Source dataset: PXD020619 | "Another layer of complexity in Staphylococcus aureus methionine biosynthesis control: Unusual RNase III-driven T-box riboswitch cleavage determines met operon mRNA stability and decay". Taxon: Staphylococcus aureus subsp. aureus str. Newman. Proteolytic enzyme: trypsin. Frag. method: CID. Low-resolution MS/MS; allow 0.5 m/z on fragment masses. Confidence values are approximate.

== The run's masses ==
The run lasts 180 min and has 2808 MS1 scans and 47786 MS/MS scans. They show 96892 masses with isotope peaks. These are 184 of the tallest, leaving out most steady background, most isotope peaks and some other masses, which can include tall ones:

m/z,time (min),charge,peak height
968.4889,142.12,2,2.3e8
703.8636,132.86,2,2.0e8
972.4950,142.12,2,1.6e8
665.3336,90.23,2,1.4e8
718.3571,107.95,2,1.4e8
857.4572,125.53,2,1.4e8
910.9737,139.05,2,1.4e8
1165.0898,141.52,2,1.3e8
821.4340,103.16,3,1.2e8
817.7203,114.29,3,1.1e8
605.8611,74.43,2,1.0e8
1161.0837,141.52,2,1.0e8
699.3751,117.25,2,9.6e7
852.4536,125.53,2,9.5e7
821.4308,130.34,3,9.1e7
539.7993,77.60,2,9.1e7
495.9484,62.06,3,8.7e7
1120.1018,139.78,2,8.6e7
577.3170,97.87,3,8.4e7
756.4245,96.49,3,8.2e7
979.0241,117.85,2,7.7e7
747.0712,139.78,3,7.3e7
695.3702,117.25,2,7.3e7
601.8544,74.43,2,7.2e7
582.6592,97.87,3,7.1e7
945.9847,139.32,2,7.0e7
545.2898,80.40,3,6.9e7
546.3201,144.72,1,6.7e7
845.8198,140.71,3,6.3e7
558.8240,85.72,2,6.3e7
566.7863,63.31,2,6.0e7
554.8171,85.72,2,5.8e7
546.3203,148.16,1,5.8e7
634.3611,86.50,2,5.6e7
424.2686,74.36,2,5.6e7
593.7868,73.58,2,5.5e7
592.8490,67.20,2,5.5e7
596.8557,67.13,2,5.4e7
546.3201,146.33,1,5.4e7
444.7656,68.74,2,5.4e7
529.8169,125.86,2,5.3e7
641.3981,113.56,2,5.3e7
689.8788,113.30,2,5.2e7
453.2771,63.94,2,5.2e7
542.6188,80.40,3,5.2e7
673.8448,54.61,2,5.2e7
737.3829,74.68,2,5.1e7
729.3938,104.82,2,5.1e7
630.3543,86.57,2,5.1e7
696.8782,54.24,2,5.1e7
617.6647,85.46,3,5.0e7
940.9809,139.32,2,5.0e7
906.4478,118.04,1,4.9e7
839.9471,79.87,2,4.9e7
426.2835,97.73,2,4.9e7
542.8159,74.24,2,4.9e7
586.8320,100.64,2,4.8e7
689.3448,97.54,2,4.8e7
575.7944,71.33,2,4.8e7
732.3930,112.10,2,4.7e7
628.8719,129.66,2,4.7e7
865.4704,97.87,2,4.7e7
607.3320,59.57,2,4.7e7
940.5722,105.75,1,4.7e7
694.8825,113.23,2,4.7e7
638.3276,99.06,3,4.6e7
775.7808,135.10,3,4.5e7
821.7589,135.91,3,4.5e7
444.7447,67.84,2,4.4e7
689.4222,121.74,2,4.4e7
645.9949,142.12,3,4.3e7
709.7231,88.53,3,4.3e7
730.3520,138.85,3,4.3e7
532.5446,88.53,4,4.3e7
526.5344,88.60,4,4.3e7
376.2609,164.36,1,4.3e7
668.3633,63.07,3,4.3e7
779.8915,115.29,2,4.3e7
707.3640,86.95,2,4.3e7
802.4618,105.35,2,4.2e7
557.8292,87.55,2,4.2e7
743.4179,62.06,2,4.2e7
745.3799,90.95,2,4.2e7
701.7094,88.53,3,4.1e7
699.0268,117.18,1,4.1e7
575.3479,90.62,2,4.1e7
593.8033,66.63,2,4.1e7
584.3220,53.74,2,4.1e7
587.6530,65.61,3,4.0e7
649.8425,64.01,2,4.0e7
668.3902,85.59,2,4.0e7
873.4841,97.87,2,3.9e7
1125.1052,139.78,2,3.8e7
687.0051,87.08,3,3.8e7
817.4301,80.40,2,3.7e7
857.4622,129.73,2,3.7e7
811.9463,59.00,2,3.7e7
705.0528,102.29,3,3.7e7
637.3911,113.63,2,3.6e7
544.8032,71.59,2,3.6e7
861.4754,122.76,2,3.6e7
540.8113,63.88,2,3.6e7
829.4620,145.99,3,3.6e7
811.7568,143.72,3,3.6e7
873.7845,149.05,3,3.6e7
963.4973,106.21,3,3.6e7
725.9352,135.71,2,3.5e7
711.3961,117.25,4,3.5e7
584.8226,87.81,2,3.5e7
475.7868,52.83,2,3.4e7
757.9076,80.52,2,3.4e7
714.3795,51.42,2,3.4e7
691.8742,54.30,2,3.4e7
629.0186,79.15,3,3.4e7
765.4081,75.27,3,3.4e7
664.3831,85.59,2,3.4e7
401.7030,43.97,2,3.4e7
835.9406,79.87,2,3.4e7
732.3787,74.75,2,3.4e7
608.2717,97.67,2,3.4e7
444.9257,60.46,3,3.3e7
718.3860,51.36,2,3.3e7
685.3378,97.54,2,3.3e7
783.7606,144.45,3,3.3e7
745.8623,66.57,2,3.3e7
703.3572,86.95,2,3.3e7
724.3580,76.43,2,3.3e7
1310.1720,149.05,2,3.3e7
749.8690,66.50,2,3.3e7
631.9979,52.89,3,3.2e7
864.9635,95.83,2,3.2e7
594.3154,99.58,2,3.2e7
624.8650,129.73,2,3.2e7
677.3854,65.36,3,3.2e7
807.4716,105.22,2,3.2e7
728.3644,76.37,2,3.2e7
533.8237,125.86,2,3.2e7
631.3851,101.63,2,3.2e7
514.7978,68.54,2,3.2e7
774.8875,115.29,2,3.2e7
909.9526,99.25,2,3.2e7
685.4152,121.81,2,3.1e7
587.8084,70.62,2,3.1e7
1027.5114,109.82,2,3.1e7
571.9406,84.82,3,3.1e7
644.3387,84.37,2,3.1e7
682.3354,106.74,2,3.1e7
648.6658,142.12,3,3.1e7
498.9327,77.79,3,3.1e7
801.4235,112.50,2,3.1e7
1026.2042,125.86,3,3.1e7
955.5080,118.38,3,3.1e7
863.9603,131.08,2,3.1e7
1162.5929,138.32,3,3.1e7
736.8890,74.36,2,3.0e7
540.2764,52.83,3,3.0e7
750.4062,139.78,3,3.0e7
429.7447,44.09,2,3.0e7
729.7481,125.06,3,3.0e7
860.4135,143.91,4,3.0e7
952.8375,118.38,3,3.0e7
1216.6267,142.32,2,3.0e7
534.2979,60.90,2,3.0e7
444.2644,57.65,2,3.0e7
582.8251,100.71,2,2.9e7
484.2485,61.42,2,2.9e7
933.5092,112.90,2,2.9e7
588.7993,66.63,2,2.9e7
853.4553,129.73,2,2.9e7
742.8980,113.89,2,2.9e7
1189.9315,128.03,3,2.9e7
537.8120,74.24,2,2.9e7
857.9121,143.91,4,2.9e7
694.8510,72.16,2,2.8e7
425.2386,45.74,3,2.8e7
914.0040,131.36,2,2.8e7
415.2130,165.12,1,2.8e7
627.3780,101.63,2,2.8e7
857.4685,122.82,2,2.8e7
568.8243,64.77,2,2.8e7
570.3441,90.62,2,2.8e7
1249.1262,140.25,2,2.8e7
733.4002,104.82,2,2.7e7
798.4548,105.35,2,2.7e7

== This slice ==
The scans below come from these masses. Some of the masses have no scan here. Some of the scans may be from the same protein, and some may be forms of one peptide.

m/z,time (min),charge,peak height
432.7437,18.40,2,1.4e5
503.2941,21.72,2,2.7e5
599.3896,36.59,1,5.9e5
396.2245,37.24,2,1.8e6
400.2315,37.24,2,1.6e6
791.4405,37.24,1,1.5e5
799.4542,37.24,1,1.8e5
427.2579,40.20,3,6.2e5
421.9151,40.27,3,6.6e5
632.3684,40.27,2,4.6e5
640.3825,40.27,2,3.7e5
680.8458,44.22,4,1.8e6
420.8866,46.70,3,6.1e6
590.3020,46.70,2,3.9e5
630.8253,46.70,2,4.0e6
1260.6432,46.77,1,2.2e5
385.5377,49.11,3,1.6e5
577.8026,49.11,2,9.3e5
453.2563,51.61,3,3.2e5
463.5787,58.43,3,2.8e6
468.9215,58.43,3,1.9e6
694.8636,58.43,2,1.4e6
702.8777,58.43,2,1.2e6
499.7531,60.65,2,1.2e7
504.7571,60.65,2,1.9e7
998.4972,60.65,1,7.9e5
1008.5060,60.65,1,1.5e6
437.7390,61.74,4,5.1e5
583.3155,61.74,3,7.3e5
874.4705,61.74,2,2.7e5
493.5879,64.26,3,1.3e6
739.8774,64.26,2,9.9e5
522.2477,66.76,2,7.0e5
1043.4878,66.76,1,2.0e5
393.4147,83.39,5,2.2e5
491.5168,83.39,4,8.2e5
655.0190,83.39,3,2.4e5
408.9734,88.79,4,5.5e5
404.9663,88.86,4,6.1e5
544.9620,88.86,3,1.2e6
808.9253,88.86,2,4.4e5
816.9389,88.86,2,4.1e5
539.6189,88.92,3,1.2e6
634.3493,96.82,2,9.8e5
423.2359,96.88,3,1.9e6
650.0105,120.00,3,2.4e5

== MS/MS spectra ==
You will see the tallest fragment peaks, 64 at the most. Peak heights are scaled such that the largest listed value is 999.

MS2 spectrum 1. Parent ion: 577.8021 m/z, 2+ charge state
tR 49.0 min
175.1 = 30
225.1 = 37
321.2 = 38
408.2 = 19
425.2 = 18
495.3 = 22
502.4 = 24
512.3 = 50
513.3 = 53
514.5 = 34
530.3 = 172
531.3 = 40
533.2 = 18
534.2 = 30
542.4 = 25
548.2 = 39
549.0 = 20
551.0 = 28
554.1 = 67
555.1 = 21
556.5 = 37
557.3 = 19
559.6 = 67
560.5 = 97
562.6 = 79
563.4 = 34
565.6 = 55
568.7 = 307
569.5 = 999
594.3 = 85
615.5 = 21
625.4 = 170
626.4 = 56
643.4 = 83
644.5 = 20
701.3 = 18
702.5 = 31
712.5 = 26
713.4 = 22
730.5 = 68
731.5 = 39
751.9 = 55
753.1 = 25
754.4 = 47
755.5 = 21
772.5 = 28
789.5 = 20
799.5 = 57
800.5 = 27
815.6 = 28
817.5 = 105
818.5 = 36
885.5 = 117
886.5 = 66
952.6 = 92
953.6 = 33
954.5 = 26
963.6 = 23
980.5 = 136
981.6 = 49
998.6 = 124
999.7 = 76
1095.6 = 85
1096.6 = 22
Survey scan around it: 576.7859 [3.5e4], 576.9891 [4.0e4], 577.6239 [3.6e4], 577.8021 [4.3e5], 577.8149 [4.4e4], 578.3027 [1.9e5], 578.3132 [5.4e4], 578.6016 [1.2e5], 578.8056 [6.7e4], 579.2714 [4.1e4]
Best match: RLMEISSYR
Chance of being right: 99%
From: Small ribosomal subunit protein uS13 (rpsM, A6QJ68)
Labelled peaks: 175.1: y(1), 321.2: y(2)-NH3, 425.2: y(3), 495.3: y(4)-NH3, 502.4: a(4), 513.3: b(4)-NH3, 530.3: b(4), 531.3: b(4) 13C, 568.7: precursor-H2O++, 625.4: y(5), 643.4: b(5), 644.5: b(5) 13C, 712.5: b(6)-H2O, 730.5: b(6), 731.5: b(6) 13C, 754.4: y(6), 755.5: y(6) 13C, 789.5: a(7), 799.5: b(7)-H2O, 817.5: b(7), 818.5: b(7) 13C, 885.5: y(7), 886.5: y(7) 13C, 952.6: a(8), 963.6: b(8)-NH3, 980.5: b(8), 998.6: y(8), 999.7: y(8) 13C

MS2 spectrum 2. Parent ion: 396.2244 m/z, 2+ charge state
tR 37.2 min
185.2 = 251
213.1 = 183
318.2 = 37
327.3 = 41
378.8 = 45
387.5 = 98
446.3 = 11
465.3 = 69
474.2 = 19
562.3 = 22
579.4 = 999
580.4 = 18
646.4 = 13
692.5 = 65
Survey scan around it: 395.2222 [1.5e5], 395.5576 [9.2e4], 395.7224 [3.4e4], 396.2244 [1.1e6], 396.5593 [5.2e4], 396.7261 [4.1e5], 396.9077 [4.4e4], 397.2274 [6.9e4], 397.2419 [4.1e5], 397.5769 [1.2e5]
Best match: VINFGNK
Chance of being right: 99%
From: Thioredoxin reductase (trxB, P66010)
Labelled peaks: 185.2: a(2), 213.1: b(2), 318.2: y(3), 327.3: b(3), 387.5: precursor-H2O++, 465.3: y(4), 474.2: b(4), 562.3: y(5)-NH3, 579.4: y(5), 580.4: y(5) 13C, 692.5: y(6)

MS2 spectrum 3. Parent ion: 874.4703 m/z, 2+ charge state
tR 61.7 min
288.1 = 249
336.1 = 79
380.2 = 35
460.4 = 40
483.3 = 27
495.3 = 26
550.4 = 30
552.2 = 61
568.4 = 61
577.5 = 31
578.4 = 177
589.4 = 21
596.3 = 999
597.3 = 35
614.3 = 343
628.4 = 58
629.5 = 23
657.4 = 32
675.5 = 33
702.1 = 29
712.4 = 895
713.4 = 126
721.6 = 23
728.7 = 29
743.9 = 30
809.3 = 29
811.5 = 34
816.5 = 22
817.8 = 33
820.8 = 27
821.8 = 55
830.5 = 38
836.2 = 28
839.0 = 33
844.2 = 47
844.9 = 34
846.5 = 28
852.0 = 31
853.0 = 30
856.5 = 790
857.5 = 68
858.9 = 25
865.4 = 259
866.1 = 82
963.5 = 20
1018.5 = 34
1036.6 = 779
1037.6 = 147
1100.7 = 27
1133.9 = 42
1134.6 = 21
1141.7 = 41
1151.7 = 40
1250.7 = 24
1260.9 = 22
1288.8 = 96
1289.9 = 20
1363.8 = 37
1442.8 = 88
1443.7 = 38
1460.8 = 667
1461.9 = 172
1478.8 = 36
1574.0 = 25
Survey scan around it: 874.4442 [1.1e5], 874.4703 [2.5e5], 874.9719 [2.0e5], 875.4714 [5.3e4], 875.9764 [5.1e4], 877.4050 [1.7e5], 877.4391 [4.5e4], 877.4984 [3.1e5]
Best match: IREVVDGYKVEGDLR
Chance of being right: 99%
From: Small ribosomal subunit protein uS13 (rpsM, A6QJ68)
Labelled peaks: 288.1: y(2), 460.4: y(4), 589.4: y(5), 675.5: y(12)++, 712.4: b(6), 713.4: b(6) 13C, 816.5: y(7), 865.4: precursor-H2O++, 1018.5: y(9)-H2O, 1036.6: y(9), 1037.6: y(9) 13C, 1134.6: y(10)-NH3, 1141.7: b(10)-H2O, 1151.7: y(10), 1250.7: y(11), 1288.8: b(11), 1289.9: b(11) 13C, 1442.8: b(13)-H2O, 1460.8: b(13), 1461.9: b(13) 13C, 1478.8: y(13)

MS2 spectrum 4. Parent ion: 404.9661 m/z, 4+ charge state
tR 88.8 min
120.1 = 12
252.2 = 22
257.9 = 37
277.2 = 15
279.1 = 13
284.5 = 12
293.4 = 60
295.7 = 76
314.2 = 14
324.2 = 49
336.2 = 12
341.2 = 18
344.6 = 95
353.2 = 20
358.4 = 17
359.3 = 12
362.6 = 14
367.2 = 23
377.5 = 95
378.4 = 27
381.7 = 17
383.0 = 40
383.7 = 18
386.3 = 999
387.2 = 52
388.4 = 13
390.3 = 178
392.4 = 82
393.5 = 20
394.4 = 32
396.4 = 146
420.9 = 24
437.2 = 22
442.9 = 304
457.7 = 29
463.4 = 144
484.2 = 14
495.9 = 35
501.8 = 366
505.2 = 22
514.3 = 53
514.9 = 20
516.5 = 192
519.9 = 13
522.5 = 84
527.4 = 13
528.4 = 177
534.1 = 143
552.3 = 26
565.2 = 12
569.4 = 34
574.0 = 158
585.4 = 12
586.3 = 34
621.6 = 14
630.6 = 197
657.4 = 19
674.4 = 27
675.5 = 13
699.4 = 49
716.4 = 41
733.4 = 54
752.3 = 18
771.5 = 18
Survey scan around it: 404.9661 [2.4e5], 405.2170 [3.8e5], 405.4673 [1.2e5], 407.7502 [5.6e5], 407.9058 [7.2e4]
Best match: NDKIDFIWSHTLK
Chance of being right: 99%
From: Thioredoxin reductase (trxB, P66010)
Labelled peaks: 344.6: y(8)+++, 367.2: b(6)++, 386.3: y(6)++, 442.9: y(7)++, 463.4: y(11)+++, 501.8: y(12)+++, 516.5: y(8)++, 574.0: y(9)++, 586.3: b(5), 630.6: y(10)++, 733.4: b(6)

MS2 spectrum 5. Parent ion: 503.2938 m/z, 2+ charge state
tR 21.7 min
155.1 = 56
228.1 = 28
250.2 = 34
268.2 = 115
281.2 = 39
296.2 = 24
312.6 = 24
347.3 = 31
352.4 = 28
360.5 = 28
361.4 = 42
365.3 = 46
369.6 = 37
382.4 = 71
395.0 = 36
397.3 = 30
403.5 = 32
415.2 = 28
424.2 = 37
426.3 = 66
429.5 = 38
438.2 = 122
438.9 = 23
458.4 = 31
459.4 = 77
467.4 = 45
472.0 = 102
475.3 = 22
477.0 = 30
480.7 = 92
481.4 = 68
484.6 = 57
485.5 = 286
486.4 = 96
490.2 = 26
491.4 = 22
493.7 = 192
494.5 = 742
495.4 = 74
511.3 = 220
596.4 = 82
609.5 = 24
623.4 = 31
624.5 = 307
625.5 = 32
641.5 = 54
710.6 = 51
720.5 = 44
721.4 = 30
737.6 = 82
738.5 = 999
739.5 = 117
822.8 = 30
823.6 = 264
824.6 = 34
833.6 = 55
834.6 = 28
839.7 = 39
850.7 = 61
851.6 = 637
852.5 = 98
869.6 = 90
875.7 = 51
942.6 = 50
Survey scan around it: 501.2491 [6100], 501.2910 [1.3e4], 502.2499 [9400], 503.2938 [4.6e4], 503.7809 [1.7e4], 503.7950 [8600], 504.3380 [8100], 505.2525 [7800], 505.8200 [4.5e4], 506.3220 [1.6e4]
Best match: R[Label:13C(6)15N(4)]ETNLNIK[Label:13C(6)15N(2)]
Chance of being right: 99%
From: Small ribosomal subunit protein uS13 (rpsM, A6QJ68)
Labelled peaks: 268.2: a(2) or y(2), 296.2: b(2), 365.3: y(3)-NH3, 382.4: y(3), 397.3: b(3), 494.5: precursor-H2O++, 511.3: b(4), 596.4: a(5), 609.5: y(5), 624.5: b(5), 625.5: b(5) 13C, 710.6: y(6), 720.5: b(6)-H2O, 738.5: b(6), 739.5: b(6) 13C, 823.6: a(7), 833.6: b(7)-H2O, 851.6: b(7), 852.5: b(7) 13C

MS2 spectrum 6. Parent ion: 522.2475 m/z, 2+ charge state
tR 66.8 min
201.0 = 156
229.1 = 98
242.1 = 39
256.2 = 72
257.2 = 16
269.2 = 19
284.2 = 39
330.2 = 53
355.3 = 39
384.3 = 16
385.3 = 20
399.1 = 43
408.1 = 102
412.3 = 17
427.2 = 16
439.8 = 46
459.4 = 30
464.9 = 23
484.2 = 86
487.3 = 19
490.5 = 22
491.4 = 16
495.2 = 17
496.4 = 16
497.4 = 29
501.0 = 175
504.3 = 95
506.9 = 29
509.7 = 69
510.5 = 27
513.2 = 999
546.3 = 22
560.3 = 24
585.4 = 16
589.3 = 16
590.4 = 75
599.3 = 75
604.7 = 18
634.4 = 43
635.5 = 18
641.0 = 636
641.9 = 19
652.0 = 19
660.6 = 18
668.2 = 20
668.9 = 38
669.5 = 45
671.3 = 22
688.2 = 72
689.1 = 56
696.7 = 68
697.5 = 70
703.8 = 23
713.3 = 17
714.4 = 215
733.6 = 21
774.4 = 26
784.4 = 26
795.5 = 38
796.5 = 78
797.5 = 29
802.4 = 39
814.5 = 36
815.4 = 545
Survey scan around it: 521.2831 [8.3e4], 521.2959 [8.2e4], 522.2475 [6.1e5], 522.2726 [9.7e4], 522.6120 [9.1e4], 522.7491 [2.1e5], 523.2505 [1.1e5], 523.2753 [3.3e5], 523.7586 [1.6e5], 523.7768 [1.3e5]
Best match: DLTDDELGR[Label:13C(6)15N(4)]
Chance of being right: 99%
From: Small ribosomal subunit protein uS13 (rpsM, A6QJ68)
Labelled peaks: 201.0: a(2), 229.1: b(2), 242.1: y(2), 330.2: b(3), 355.3: y(3), 408.1: y(7)++, 484.2: y(4), 513.2: precursor-H2O++, 560.3: b(5), 599.3: y(5), 671.3: b(6)-H2O, 714.4: y(6), 784.4: b(7)-H2O, 802.4: b(7), 815.4: y(7)

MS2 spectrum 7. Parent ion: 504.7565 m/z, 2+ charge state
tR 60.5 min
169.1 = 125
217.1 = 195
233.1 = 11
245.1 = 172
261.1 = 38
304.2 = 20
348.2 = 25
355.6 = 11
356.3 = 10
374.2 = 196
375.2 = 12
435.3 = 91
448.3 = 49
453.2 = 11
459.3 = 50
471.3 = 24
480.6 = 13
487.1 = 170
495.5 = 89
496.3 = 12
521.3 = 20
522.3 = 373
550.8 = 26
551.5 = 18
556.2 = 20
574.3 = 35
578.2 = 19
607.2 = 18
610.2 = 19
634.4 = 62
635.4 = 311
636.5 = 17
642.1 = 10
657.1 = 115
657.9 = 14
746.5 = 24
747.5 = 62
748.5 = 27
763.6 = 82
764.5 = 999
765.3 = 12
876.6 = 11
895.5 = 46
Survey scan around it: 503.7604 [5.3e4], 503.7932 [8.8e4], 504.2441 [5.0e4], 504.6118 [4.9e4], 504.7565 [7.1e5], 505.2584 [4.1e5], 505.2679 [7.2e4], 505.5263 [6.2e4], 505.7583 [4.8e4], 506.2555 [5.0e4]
Best match: LMEISSYR[Label:13C(6)15N(4)]
Chance of being right: 99%
From: Small ribosomal subunit protein uS13 (rpsM, A6QJ68)
Labelled peaks: 217.1: a(2), 245.1: b(2), 348.2: y(2), 374.2: b(3), 375.2: b(3) 13C, 435.3: y(3), 448.3: y(7)++, 459.3: a(4), 495.5: precursor-H2O++, 522.3: y(4), 574.3: b(5), 635.4: y(5), 636.5: y(5) 13C, 746.5: y(6)-H2O, 747.5: y(6)-NH3, 748.5: y(6)-NH3 13C, 764.5: y(6), 765.3: y(6) 13C, 895.5: y(7)

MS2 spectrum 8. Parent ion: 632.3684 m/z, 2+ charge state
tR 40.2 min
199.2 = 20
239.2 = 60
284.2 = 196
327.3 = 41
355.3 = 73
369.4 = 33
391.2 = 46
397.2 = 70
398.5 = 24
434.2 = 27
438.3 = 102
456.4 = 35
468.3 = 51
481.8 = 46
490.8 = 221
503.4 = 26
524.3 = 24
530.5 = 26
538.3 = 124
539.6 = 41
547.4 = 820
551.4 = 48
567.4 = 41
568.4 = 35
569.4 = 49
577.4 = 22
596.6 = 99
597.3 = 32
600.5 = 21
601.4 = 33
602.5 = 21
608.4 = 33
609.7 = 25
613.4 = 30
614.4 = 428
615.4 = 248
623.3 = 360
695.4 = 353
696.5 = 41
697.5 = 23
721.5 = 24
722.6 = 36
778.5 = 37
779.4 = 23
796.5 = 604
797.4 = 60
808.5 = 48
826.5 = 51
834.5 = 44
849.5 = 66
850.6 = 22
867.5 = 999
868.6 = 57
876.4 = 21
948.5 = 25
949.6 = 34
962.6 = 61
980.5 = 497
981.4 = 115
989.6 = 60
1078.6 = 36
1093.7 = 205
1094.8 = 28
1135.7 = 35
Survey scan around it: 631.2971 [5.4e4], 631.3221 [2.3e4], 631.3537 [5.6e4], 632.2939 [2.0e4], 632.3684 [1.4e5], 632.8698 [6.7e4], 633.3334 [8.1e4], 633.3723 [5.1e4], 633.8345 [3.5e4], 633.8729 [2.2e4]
Best match: AVIIATGAEYKK
Chance of being right: 99%
From: Thioredoxin reductase (trxB, P66010)
Labelled peaks: 284.2: b(3), 369.4: a(4), 397.2: b(4), 438.3: y(3), 468.3: b(5), 490.8: y(9)++, 538.3: y(10)-H2O++, 547.4: y(10)++, 551.4: b(6)-H2O, 567.4: y(4), 569.4: b(6), 608.4: b(7)-H2O, 623.3: precursor-H2O++, 695.4: y(6), 696.5: y(6) 13C, 778.5: y(7)-H2O, 796.5: y(7), 797.4: y(7) 13C, 808.5: b(9)-H2O, 826.5: b(9), 849.5: y(8)-H2O, 850.6: y(8)-H2O 13C, 867.5: y(8), 868.6: y(8) 13C, 962.6: y(9)-H2O, 980.5: y(9), 981.4: y(9) 13C, 989.6: b(10), 1093.7: y(10), 1094.8: y(10) 13C

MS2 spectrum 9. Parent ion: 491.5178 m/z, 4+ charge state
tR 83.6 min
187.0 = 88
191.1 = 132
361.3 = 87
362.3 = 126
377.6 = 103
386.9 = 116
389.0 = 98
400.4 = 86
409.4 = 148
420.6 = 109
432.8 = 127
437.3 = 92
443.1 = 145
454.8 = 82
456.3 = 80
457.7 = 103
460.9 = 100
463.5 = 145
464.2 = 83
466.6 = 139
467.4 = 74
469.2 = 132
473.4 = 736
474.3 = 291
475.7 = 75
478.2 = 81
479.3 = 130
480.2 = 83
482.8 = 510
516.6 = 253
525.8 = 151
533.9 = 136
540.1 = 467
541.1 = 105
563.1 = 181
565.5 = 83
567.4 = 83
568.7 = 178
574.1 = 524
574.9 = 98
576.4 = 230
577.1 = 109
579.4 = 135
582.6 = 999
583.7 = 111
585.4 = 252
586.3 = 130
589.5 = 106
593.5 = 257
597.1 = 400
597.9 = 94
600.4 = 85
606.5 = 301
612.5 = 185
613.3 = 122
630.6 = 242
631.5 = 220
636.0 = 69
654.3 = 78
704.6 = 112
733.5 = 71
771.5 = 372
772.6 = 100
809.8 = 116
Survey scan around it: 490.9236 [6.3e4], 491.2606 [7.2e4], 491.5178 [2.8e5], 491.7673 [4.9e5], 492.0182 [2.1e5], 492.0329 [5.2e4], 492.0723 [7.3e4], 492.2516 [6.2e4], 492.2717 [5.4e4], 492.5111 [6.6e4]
Against scan 4, this peptide measures about 346.21 Da heavier. Shared peaks include that scan's y(8)++, y(9)++ and y(10)++.
Best match: AFKNDKIDFIWSHTLK
Chance of being right: 99%
From: Thioredoxin reductase (trxB, P66010)
Labelled peaks: 191.1: a(2), 361.3: y(3), 409.4: b(7)++, 516.6: y(8)++, 567.4: y(5)-H2O, 574.1: y(9)++, 576.4: b(5), 582.6: y(14)+++, 585.4: y(5), 586.3: y(5) 13C, 597.1: b(10)++, 606.5: b(15)+++, 630.6: y(10)++, 704.6: b(6), 733.5: b(12)++, 771.5: y(6), 772.6: y(6) 13C

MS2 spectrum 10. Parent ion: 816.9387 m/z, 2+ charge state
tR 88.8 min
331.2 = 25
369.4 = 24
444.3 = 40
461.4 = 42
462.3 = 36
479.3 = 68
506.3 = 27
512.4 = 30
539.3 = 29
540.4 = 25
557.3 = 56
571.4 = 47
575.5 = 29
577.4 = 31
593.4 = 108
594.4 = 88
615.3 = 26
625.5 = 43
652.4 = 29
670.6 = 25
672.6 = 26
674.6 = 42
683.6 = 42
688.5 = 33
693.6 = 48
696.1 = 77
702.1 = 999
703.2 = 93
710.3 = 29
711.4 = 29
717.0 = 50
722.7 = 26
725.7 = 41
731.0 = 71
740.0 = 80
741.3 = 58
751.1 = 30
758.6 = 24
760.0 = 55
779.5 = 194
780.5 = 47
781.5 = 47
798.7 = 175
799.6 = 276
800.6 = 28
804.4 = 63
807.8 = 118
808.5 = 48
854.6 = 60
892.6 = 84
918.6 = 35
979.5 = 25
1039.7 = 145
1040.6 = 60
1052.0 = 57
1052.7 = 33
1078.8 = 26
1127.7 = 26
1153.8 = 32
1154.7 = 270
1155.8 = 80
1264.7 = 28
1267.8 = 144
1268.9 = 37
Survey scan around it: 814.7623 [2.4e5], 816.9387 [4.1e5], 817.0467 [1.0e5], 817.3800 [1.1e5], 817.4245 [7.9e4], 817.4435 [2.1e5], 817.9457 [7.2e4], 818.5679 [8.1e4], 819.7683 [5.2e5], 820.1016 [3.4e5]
Best match: NDK[Label:13C(6)15N(2)]IDFIWSHTLK[Label:13C(6)15N(2)]
Chance of being right: 99%
From: Thioredoxin reductase (trxB, P66010)
Labelled peaks: 369.4: y(3), 461.4: b(4)-H2O, 479.3: b(4), 506.3: y(4), 575.5: y(5)-H2O, 577.4: b(5)-NH3, 593.4: y(5), 594.4: b(5), 702.1: y(11)++, 740.0: b(12)++, 760.0: y(12)++, 779.5: y(6), 780.5: y(6) 13C, 807.8: precursor-H2O++, 854.6: b(7), 892.6: y(7), 1039.7: y(8), 1040.6: b(8), 1127.7: b(9), 1154.7: y(9), 1155.8: y(9) 13C, 1264.7: b(10), 1267.8: y(10), 1268.9: y(10) 13C

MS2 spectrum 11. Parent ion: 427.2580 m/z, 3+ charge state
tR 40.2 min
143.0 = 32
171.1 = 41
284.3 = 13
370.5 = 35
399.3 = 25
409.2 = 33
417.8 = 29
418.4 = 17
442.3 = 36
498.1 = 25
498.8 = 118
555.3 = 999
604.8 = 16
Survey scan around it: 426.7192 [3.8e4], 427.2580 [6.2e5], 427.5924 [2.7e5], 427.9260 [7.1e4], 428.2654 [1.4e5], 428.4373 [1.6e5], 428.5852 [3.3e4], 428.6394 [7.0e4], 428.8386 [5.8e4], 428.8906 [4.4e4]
Against scan 8, the neutral mass is about 16.03 Da heavier. Shared peaks include scan 8's b(3). Shifted by that mass, divided by the ion's charge: that scan's y(9)++ to 498.8, y(10)++ to 555.3.
Best match: AVIIATGAEYK[Label:13C(6)15N(2)]K[Label:13C(6)15N(2)]
Chance of being right: 90%
From: Thioredoxin reductase (trxB, P66010)
Labelled peaks: 143.0: a(2), 171.1: b(2), 284.3: b(3), 442.3: y(8)++, 498.8: y(9)++, 555.3: y(10)++

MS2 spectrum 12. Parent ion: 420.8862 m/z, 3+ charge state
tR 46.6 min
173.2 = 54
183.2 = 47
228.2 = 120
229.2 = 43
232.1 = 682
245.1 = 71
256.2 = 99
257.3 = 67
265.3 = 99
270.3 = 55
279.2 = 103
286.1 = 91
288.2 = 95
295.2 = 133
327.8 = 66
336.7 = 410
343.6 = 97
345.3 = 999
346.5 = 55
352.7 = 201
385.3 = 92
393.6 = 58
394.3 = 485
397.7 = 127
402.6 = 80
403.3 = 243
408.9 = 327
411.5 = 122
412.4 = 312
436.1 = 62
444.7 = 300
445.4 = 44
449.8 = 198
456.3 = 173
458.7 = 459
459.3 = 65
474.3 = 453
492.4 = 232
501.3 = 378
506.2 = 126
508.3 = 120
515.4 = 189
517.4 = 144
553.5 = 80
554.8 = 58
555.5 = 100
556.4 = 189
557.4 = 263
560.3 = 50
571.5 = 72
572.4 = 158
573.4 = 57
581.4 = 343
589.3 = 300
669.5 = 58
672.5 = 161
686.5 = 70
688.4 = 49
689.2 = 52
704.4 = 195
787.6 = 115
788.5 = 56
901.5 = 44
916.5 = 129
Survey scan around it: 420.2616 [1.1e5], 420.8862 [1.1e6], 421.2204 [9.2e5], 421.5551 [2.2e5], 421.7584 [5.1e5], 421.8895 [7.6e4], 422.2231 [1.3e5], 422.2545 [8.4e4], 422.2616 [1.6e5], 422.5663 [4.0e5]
Best match: VKDLTDDELGR
Chance of being right: 99%
From: Small ribosomal subunit protein uS13 (rpsM, A6QJ68)
Labelled peaks: 173.2: y(3)++, 228.2: b(2), 232.1: y(2), 270.3: b(5)-H2O++, 279.2: b(5)++, 295.2: y(5)++, 327.8: b(6)-H2O++, 336.7: b(6)++, 345.3: y(3), 352.7: y(6)++, 385.3: b(7)-H2O++, 394.3: b(7)++, 403.3: y(7)++, 449.8: b(8)-H2O++, 456.3: b(4), 458.7: b(8)++, 474.3: y(4), 508.3: y(9)-H2O++, 515.4: b(9)++, 517.4: y(9)++, 557.4: b(5), 572.4: y(10)-H2O++ or y(5)-NH3, 581.4: y(10)++, 589.3: y(5), 672.5: b(6), 704.4: y(6), 787.6: b(7), 788.5: b(7) 13C, 916.5: b(8)

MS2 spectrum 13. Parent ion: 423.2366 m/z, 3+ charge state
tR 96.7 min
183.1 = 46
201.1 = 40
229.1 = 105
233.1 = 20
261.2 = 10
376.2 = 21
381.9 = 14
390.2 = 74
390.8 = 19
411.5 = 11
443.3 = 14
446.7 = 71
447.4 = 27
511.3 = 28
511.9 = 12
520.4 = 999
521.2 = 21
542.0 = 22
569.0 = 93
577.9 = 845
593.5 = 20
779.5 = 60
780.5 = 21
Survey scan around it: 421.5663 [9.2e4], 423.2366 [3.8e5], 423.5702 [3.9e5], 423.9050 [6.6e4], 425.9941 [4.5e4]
Relative to scan 10, the neutral mass is about 365.17 Da lighter. Recurring here: that scan's y(5) and y(6). Shifted by that mass, divided by the ion's charge: scan 10's b(5) to 229.1 (b(2) here), y(12)++ to 577.9 (y(9)++ here).
Best match: IDFIWSHTLK[Label:13C(6)15N(2)]
Chance of being right: 99%
From: Thioredoxin reductase (trxB, P66010)
Labelled peaks: 201.1: a(2), 229.1: b(2), 376.2: b(3), 390.2: y(6)++, 446.7: y(7)++, 511.3: y(8)-H2O++, 520.4: y(8)++, 569.0: y(9)-H2O++, 577.9: y(9)++, 593.5: y(5), 779.5: y(6), 780.5: y(6) 13C

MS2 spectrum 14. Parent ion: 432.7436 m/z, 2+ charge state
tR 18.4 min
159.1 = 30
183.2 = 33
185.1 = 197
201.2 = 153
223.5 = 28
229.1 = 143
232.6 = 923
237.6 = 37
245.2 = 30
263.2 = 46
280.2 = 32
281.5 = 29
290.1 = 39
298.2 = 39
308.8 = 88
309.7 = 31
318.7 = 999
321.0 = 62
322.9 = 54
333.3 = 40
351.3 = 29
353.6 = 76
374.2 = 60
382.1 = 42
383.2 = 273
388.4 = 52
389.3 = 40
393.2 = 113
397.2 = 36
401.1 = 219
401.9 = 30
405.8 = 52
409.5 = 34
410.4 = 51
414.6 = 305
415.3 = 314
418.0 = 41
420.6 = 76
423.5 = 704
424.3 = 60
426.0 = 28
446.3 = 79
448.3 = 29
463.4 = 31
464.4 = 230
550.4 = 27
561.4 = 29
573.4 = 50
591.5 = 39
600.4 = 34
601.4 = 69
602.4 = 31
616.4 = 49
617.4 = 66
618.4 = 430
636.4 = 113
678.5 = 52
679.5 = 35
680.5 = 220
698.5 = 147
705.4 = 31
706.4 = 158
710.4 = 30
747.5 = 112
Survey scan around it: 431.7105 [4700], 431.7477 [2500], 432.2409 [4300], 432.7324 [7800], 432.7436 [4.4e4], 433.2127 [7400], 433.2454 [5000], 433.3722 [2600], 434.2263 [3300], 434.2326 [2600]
Best match: VEGDLR[Label:13C(6)15N(4)]R[Label:13C(6)15N(4)]
Chance of being right: 99%
From: Small ribosomal subunit protein uS13 (rpsM, A6QJ68)
Labelled peaks: 185.1: y(1), 201.2: a(2), 229.1: b(2), 318.7: y(5)++, 333.3: y(2)-H2O, 351.3: y(2), 383.2: b(4)-H2O or y(6)++, 401.1: b(4), 401.9: b(4) 13C, 423.5: precursor-H2O++, 446.3: y(3)-H2O, 464.4: y(3), 561.4: y(4)-H2O, 636.4: y(5), 680.5: b(6), 747.5: y(6)-H2O

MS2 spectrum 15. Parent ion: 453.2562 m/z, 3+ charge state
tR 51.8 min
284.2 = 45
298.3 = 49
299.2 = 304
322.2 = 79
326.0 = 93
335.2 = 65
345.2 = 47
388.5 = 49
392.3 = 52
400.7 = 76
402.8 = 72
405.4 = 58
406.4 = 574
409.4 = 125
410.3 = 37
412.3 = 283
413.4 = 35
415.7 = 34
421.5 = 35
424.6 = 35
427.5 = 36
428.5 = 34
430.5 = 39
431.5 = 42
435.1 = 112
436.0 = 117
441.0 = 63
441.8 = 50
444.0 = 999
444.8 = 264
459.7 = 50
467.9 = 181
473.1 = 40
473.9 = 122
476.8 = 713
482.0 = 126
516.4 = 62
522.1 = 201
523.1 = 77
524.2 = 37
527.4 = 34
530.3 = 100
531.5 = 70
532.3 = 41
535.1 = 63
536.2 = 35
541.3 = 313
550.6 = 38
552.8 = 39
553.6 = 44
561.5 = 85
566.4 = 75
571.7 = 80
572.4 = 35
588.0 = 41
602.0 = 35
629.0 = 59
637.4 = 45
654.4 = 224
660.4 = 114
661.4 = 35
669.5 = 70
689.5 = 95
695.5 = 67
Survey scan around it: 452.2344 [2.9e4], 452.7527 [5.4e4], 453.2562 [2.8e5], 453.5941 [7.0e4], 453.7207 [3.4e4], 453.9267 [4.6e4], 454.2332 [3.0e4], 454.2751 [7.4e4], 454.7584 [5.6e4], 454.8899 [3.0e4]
Best match: K[Label:13C(6)15N(2)]IGVPGEQELGGR[Label:13C(6)15N(4)]
Chance of being right: 50%
Alternative assignments: K[Label:13C(6)15N(2)]LGVPGEQELGGR[Label:13C(6)15N(4)] (prob. 50%)
From: Thioredoxin reductase (trxB, P66010)
Labelled peaks, taking the likeliest candidate: 299.2: y(3), 406.4: b(4), 409.4: b(8)++, 412.3: y(4), 413.4: y(4) 13C, 467.9: y(9)-H2O++, 473.9: b(9)++, 476.8: y(9)++, 530.3: b(10)++, 541.3: y(5), 669.5: y(6), 689.5: b(7)

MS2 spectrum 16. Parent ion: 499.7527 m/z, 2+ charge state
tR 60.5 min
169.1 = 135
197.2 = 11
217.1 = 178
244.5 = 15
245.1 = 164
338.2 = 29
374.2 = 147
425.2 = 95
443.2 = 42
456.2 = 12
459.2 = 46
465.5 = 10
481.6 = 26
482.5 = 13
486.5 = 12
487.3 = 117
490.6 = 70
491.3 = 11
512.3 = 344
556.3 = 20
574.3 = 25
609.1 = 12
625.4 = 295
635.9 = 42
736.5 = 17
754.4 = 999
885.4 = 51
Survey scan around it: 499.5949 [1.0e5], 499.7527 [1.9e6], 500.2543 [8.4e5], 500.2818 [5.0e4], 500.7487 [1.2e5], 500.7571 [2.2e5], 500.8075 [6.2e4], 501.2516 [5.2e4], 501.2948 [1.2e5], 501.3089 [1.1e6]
Against scan 7, this peptide measures about 10.01 Da lighter. The peaks in common include that scan's b(2), b(3) and b(5). Moved by the same mass: that scan's y(2) to 338.2, y(3) to 425.2, y(4) to 512.3, y(5) to 625.4, y(6) to 754.4.
Best match: LMEISSYR
Chance of being right: 99%
From: Small ribosomal subunit protein uS13 (rpsM, A6QJ68)
Labelled peaks: 217.1: a(2), 245.1: b(2), 338.2: y(2), 374.2: b(3), 425.2: y(3), 443.2: y(7)++, 459.2: a(4), 487.3: b(4), 490.6: precursor-H2O++, 512.3: y(4), 556.3: b(5)-H2O, 574.3: b(5), 625.4: y(5), 754.4: y(6), 885.4: y(7)

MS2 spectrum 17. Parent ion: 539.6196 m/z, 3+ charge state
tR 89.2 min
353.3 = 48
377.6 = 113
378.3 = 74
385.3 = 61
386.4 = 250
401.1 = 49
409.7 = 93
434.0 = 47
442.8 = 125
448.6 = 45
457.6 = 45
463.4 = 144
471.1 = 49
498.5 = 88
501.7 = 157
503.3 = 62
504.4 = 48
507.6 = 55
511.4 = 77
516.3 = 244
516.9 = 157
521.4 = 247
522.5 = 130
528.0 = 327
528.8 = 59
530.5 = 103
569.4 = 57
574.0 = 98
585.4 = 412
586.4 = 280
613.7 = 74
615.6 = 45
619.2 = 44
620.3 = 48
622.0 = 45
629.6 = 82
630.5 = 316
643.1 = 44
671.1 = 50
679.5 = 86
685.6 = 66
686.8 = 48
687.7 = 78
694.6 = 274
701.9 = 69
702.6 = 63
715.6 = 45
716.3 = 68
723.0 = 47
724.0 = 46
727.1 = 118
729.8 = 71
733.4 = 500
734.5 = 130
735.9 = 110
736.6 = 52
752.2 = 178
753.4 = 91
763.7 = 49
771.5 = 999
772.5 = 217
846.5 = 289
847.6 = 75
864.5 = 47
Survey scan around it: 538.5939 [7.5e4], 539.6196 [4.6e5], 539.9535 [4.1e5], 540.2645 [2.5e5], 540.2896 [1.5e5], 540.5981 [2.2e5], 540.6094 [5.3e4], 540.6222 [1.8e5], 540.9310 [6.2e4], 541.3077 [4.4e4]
The same neutral mass as scan 4, in a different charge state and at about the same time. The peaks in common include that scan's b(6), y(6)++, y(7)++, y(8)++, y(9)++ and y(10)++.
Best match: NDKIDFIWSHTLK
Chance of being right: 99%
From: Thioredoxin reductase (trxB, P66010)
Labelled peaks: 386.4: y(6)++, 442.8: y(7)++, 498.5: y(4), 516.3: y(8)++, 574.0: y(9)++, 585.4: y(5), 630.5: y(10)++, 679.5: b(11)++, 694.6: y(11)++, 727.1: b(12)-H2O++, 733.4: b(6), 734.5: b(6) 13C, 735.9: b(12)++, 752.2: y(12)++, 771.5: y(6), 772.5: y(6) 13C, 846.5: b(7), 847.6: b(7) 13C

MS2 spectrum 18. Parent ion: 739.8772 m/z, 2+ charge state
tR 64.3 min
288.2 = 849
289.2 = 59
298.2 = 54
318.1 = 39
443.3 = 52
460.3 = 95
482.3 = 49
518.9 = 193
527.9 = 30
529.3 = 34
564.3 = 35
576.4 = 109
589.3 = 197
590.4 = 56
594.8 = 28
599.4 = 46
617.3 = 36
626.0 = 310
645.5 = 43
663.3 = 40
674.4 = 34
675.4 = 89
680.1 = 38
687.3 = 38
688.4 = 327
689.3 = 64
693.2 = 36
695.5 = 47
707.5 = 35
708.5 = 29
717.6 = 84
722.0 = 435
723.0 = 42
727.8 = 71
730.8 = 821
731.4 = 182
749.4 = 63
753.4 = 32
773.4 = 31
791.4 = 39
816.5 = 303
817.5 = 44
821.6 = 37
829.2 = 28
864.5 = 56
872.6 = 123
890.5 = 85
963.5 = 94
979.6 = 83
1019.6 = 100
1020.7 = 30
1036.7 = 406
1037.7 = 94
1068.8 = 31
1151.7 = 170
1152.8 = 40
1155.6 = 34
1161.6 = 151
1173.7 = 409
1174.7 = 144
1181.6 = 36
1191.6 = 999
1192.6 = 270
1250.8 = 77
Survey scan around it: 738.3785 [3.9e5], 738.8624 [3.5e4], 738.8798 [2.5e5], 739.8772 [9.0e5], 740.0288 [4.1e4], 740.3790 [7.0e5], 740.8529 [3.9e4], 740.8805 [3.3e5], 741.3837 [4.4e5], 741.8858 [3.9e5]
Against scan 3, the neutral mass is about 269.19 Da lighter. Recurring here: that scan's y(2), y(4), y(5), y(7), y(9), y(10), y(11) and y(12)++. Moved by the same mass: that scan's b(11) to 1019.6 (b(9) here), b(13) to 1191.6 (b(11) here).
Best match: EVVDGYKVEGDLR
Chance of being right: 99%
From: Small ribosomal subunit protein uS13 (rpsM, A6QJ68)
Labelled peaks: 288.2: y(2), 460.3: y(4), 482.3: b(5)-H2O, 518.9: y(9)++, 576.4: y(10)++, 589.3: y(5), 590.4: y(5) 13C, 626.0: y(11)++, 645.5: b(6)-H2O, 663.3: b(6), 675.4: y(12)++, 688.4: y(6), 689.3: y(6) 13C, 730.8: precursor-H2O++, 773.4: b(7)-H2O, 791.4: b(7), 816.5: y(7), 817.5: y(7) 13C, 872.6: b(8)-H2O, 890.5: b(8), 979.6: y(8), 1019.6: b(9), 1020.7: b(9) 13C, 1036.7: y(9), 1037.7: y(9) 13C, 1151.7: y(10), 1152.8: y(10) 13C, 1173.7: b(11)-H2O, 1174.7: b(11)-H2O 13C, 1191.6: b(11), 1192.6: b(11) 13C, 1250.8: y(11)

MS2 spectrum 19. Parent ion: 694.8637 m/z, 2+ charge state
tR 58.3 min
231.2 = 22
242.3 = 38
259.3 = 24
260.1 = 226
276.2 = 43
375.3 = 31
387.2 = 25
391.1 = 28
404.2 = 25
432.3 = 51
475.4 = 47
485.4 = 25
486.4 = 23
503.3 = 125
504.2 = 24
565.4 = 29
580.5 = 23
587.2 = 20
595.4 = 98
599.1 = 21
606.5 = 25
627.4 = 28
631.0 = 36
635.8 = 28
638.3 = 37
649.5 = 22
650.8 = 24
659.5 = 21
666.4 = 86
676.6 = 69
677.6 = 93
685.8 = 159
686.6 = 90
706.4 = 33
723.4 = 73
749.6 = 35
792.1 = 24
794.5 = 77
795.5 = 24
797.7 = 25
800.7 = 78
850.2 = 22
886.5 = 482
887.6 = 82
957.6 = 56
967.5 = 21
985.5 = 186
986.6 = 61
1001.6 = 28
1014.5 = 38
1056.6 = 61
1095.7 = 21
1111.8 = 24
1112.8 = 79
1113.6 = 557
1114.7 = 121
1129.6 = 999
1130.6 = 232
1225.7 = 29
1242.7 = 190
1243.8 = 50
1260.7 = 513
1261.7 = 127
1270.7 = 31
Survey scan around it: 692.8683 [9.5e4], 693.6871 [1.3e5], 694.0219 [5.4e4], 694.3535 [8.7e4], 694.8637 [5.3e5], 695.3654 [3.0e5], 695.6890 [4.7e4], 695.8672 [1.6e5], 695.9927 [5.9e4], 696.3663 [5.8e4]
Best match: KFGAVYQYGDIK
Chance of being right: 99%
From: Thioredoxin reductase (trxB, P66010)
Labelled peaks: 242.3: y(2)-H2O, 259.3: b(2)-NH3, 260.1: y(2), 276.2: b(2), 375.3: y(3), 387.2: b(4)-NH3, 404.2: b(4), 432.3: y(4), 475.4: a(5), 485.4: b(5)-H2O, 503.3: b(5), 504.2: b(5) 13C, 595.4: y(5), 631.0: y(11)++, 649.5: b(6)-NH3, 666.4: b(6), 685.8: precursor-H2O++, 706.4: y(6)-NH3, 723.4: y(6), 794.5: b(7), 795.5: b(7) 13C, 886.5: y(7), 887.6: y(7) 13C, 957.6: b(8), 967.5: y(8)-H2O, 985.5: y(8), 1014.5: b(9), 1056.6: y(9), 1095.7: y(10)-H2O, 1113.6: y(10), 1114.7: y(10) 13C, 1129.6: b(10), 1130.6: b(10) 13C, 1225.7: b(11)-NH3, 1242.7: b(11), 1243.8: b(11) 13C, 1260.7: y(11), 1261.7: y(11) 13C

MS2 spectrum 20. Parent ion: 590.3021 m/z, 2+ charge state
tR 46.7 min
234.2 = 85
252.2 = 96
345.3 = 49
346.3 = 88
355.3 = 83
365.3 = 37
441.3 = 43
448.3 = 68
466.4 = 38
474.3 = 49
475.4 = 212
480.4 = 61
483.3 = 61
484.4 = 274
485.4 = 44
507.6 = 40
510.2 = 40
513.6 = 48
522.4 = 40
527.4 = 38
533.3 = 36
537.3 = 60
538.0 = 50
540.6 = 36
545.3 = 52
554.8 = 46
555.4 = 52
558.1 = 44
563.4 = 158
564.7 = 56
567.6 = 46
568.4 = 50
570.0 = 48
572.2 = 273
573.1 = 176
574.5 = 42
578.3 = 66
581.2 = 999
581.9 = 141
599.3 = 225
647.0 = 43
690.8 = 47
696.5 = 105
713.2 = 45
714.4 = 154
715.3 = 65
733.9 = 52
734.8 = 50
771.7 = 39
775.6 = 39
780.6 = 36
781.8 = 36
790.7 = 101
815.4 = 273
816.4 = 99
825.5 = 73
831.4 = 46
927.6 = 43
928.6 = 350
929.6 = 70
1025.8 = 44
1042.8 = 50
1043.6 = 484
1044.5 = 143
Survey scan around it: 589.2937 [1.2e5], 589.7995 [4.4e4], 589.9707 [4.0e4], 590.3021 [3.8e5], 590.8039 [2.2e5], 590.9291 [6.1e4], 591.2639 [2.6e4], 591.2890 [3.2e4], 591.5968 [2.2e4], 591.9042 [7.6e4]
Compared with scan 6, the neutral mass is about 136.11 Da heavier. Recurring here: scan 6's y(3), y(4), y(5), y(6) and y(7). Shifted by that mass: scan 6's b(2) to 365.3 (b(3) here), b(5) to 696.5 (b(6) here).
Best match: K[Label:13C(6)15N(2)]DLTDDELGR[Label:13C(6)15N(4)]
Chance of being right: 99%
From: Small ribosomal subunit protein uS13 (rpsM, A6QJ68)
Labelled peaks: 234.2: b(2)-H2O, 252.2: b(2), 355.3: y(3), 365.3: b(3), 448.3: b(4)-H2O, 484.4: y(4), 485.4: y(4) 13C, 522.4: y(9)++, 563.4: b(5)-H2O, 581.2: precursor-H2O++, 599.3: y(5), 696.5: b(6), 714.4: y(6), 715.3: y(6) 13C, 815.4: y(7), 816.4: y(7) 13C, 825.5: b(7), 928.6: y(8), 929.6: y(8) 13C, 1043.6: y(9), 1044.5: y(9) 13C

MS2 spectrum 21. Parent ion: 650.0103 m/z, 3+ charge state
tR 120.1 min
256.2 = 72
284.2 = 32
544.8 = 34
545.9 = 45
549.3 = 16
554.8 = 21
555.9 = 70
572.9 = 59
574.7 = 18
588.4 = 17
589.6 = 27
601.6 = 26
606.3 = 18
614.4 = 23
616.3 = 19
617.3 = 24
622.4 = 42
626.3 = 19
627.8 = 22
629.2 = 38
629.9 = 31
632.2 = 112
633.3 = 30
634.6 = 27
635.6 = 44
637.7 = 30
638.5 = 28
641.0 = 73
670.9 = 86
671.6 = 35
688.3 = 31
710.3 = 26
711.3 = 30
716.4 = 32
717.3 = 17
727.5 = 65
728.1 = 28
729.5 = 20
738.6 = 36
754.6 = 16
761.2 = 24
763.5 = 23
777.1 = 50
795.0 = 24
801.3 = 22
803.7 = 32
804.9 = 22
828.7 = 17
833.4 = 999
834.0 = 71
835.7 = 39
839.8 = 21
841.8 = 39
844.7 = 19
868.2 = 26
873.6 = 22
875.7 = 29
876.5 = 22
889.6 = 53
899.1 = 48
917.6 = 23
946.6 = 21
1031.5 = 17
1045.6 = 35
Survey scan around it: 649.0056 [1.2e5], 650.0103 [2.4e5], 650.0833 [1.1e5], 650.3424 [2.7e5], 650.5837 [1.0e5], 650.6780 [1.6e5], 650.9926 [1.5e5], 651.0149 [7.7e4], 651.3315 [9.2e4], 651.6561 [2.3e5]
Best match: LFVIGGGDSAVEEGTFLTK[Label:13C(6)15N(2)]
Chance of being right: 80%
From: Thioredoxin reductase (trxB, P66010), if the peptide is right
Labelled peaks: 256.2: y(2), 617.3: y(5), 795.0: y(16)++, 1031.5: y(9)

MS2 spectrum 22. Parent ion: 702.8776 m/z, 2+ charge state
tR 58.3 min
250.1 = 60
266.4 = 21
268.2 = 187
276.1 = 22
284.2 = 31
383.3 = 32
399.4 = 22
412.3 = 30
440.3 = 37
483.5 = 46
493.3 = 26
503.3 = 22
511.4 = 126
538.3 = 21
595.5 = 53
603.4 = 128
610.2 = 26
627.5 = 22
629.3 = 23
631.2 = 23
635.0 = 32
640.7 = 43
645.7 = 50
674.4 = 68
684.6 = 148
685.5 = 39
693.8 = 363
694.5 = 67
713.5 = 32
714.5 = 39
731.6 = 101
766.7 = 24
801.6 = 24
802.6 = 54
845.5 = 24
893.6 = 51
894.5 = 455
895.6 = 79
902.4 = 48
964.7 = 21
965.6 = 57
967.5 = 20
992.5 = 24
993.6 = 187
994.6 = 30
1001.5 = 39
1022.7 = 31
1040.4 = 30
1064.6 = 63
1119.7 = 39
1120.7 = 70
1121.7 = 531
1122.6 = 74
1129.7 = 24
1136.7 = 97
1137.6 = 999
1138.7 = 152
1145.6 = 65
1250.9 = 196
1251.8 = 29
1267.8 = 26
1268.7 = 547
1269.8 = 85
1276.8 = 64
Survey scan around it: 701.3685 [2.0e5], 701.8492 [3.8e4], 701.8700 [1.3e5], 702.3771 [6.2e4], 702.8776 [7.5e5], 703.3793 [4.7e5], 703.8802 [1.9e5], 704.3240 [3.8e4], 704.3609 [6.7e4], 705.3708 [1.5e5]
Best match: K[Label:13C(6)15N(2)]FGAVYQYGDIK[Label:13C(6)15N(2)]
Chance of being right: 99%
From: Thioredoxin reductase (trxB, P66010)
Labelled peaks: 266.4: b(2)-H2O, 268.2: y(2), 284.2: b(2), 383.3: y(3), 412.3: b(4), 440.3: y(4), 493.3: b(5)-H2O, 511.4: b(5), 603.4: y(5), 635.0: y(11)++, 674.4: b(6), 693.8: precursor-H2O++, 713.5: y(6)-H2O, 714.5: y(6)-NH3, 731.6: y(6), 802.6: b(7), 894.5: y(7), 895.6: y(7) 13C, 965.6: b(8), 993.6: y(8), 1022.7: b(9), 1064.6: y(9), 1119.7: b(10)-H2O, 1121.7: y(10), 1122.6: y(10) 13C, 1137.6: b(10), 1138.7: b(10) 13C, 1268.7: y(11), 1269.8: y(11) 13C

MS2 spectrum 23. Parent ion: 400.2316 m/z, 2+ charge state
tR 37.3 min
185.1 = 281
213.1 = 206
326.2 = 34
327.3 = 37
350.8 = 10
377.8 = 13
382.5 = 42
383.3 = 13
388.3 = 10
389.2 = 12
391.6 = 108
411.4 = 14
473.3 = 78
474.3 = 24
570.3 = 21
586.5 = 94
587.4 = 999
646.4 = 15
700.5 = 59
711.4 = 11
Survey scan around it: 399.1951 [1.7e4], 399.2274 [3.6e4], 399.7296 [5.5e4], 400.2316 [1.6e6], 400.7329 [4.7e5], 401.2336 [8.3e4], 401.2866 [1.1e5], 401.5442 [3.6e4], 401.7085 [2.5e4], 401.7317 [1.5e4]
Compared with scan 2, the neutral mass is about 8.01 Da heavier. The peaks in common include scan 2's b(2), b(3) and b(4). Shifted by that mass: scan 2's y(3) to 326.2, y(4) to 473.3, y(5) to 587.4, y(6) to 700.5.
Best match: VINFGNK[Label:13C(6)15N(2)]
Chance of being right: 99%
From: Thioredoxin reductase (trxB, P66010)
Labelled peaks: 185.1: a(2), 213.1: b(2), 326.2: y(3), 327.3: b(3), 391.6: precursor-H2O++, 473.3: y(4), 474.3: b(4), 570.3: y(5)-NH3, 587.4: y(5), 700.5: y(6)

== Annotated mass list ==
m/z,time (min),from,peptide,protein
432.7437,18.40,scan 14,VEGDLR[Label:13C(6)15N(4)]R[Label:13C(6)15N(4)],rpsM
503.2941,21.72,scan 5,R[Label:13C(6)15N(4)]ETNLNIK[Label:13C(6)15N(2)],rpsM
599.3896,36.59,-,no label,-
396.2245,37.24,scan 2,VINFGNK,trxB
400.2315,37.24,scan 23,VINFGNK[Label:13C(6)15N(2)],trxB
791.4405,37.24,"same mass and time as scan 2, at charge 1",VINFGNK,trxB
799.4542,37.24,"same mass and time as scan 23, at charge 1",VINFGNK[Label:13C(6)15N(2)],trxB
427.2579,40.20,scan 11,AVIIATGAEYK[Label:13C(6)15N(2)]K[Label:13C(6)15N(2)],trxB
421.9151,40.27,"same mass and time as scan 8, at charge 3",AVIIATGAEYKK,trxB
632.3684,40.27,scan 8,AVIIATGAEYKK,trxB
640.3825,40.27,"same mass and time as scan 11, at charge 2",AVIIATGAEYK[Label:13C(6)15N(2)]K[Label:13C(6)15N(2)],trxB
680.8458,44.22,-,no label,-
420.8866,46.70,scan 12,VKDLTDDELGR,rpsM
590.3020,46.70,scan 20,K[Label:13C(6)15N(2)]DLTDDELGR[Label:13C(6)15N(4)],rpsM
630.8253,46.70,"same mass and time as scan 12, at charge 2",VKDLTDDELGR,rpsM
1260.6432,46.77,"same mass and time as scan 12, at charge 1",VKDLTDDELGR,rpsM
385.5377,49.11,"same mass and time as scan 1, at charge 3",RLMEISSYR,rpsM
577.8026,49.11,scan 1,RLMEISSYR,rpsM
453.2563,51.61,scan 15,K[Label:13C(6)15N(2)]IGVPGEQELGGR[Label:13C(6)15N(4)] (I or L uncertain),trxB
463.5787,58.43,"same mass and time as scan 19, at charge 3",KFGAVYQYGDIK,trxB
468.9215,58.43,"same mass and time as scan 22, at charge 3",K[Label:13C(6)15N(2)]FGAVYQYGDIK[Label:13C(6)15N(2)],trxB
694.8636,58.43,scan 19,KFGAVYQYGDIK,trxB
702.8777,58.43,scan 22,K[Label:13C(6)15N(2)]FGAVYQYGDIK[Label:13C(6)15N(2)],trxB
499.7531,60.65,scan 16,LMEISSYR,rpsM
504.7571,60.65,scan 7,LMEISSYR[Label:13C(6)15N(4)],rpsM
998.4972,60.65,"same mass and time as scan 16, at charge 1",LMEISSYR,rpsM
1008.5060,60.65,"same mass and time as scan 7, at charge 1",LMEISSYR[Label:13C(6)15N(4)],rpsM
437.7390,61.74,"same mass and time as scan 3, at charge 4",IREVVDGYKVEGDLR,rpsM
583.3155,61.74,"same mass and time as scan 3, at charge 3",IREVVDGYKVEGDLR,rpsM
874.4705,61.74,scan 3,IREVVDGYKVEGDLR,rpsM
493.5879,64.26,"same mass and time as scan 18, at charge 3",EVVDGYKVEGDLR,rpsM
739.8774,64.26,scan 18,EVVDGYKVEGDLR,rpsM
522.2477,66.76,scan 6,DLTDDELGR[Label:13C(6)15N(4)],rpsM
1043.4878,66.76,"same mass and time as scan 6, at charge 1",DLTDDELGR[Label:13C(6)15N(4)],rpsM
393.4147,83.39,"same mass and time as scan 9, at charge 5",AFKNDKIDFIWSHTLK,trxB
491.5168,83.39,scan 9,AFKNDKIDFIWSHTLK,trxB
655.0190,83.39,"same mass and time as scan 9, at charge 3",AFKNDKIDFIWSHTLK,trxB
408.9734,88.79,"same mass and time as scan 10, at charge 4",NDK[Label:13C(6)15N(2)]IDFIWSHTLK[Label:13C(6)15N(2)],trxB
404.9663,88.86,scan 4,NDKIDFIWSHTLK,trxB
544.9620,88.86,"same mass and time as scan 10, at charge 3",NDK[Label:13C(6)15N(2)]IDFIWSHTLK[Label:13C(6)15N(2)],trxB
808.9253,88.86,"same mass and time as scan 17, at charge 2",NDKIDFIWSHTLK,trxB
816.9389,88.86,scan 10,NDK[Label:13C(6)15N(2)]IDFIWSHTLK[Label:13C(6)15N(2)],trxB
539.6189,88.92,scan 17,NDKIDFIWSHTLK,trxB
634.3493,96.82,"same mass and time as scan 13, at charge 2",IDFIWSHTLK[Label:13C(6)15N(2)],trxB
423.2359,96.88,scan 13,IDFIWSHTLK[Label:13C(6)15N(2)],trxB
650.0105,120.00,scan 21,LFVIGGGDSAVEEGTFLTK[Label:13C(6)15N(2)] (uncertain),"trxB, if the peptide is right"

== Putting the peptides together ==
- Scans 1, 3, 5, 6, 7, 12, 14, 16, 18 and 20: 9 peptides of Small ribosomal subunit protein uS13 (rpsM, A6QJ68). These scans cover residues 45-87 of its 121 residues.
- Scans 2, 4, 8, 9, 10, 11, 13, 15, 17, 19, 22 and 23: 7 peptides of Thioredoxin reductase (trxB, P66010). These scans cover residues 73-84, 94-100, 106-129 and 189-204 of its 311 residues. Scan 21 may belong here too.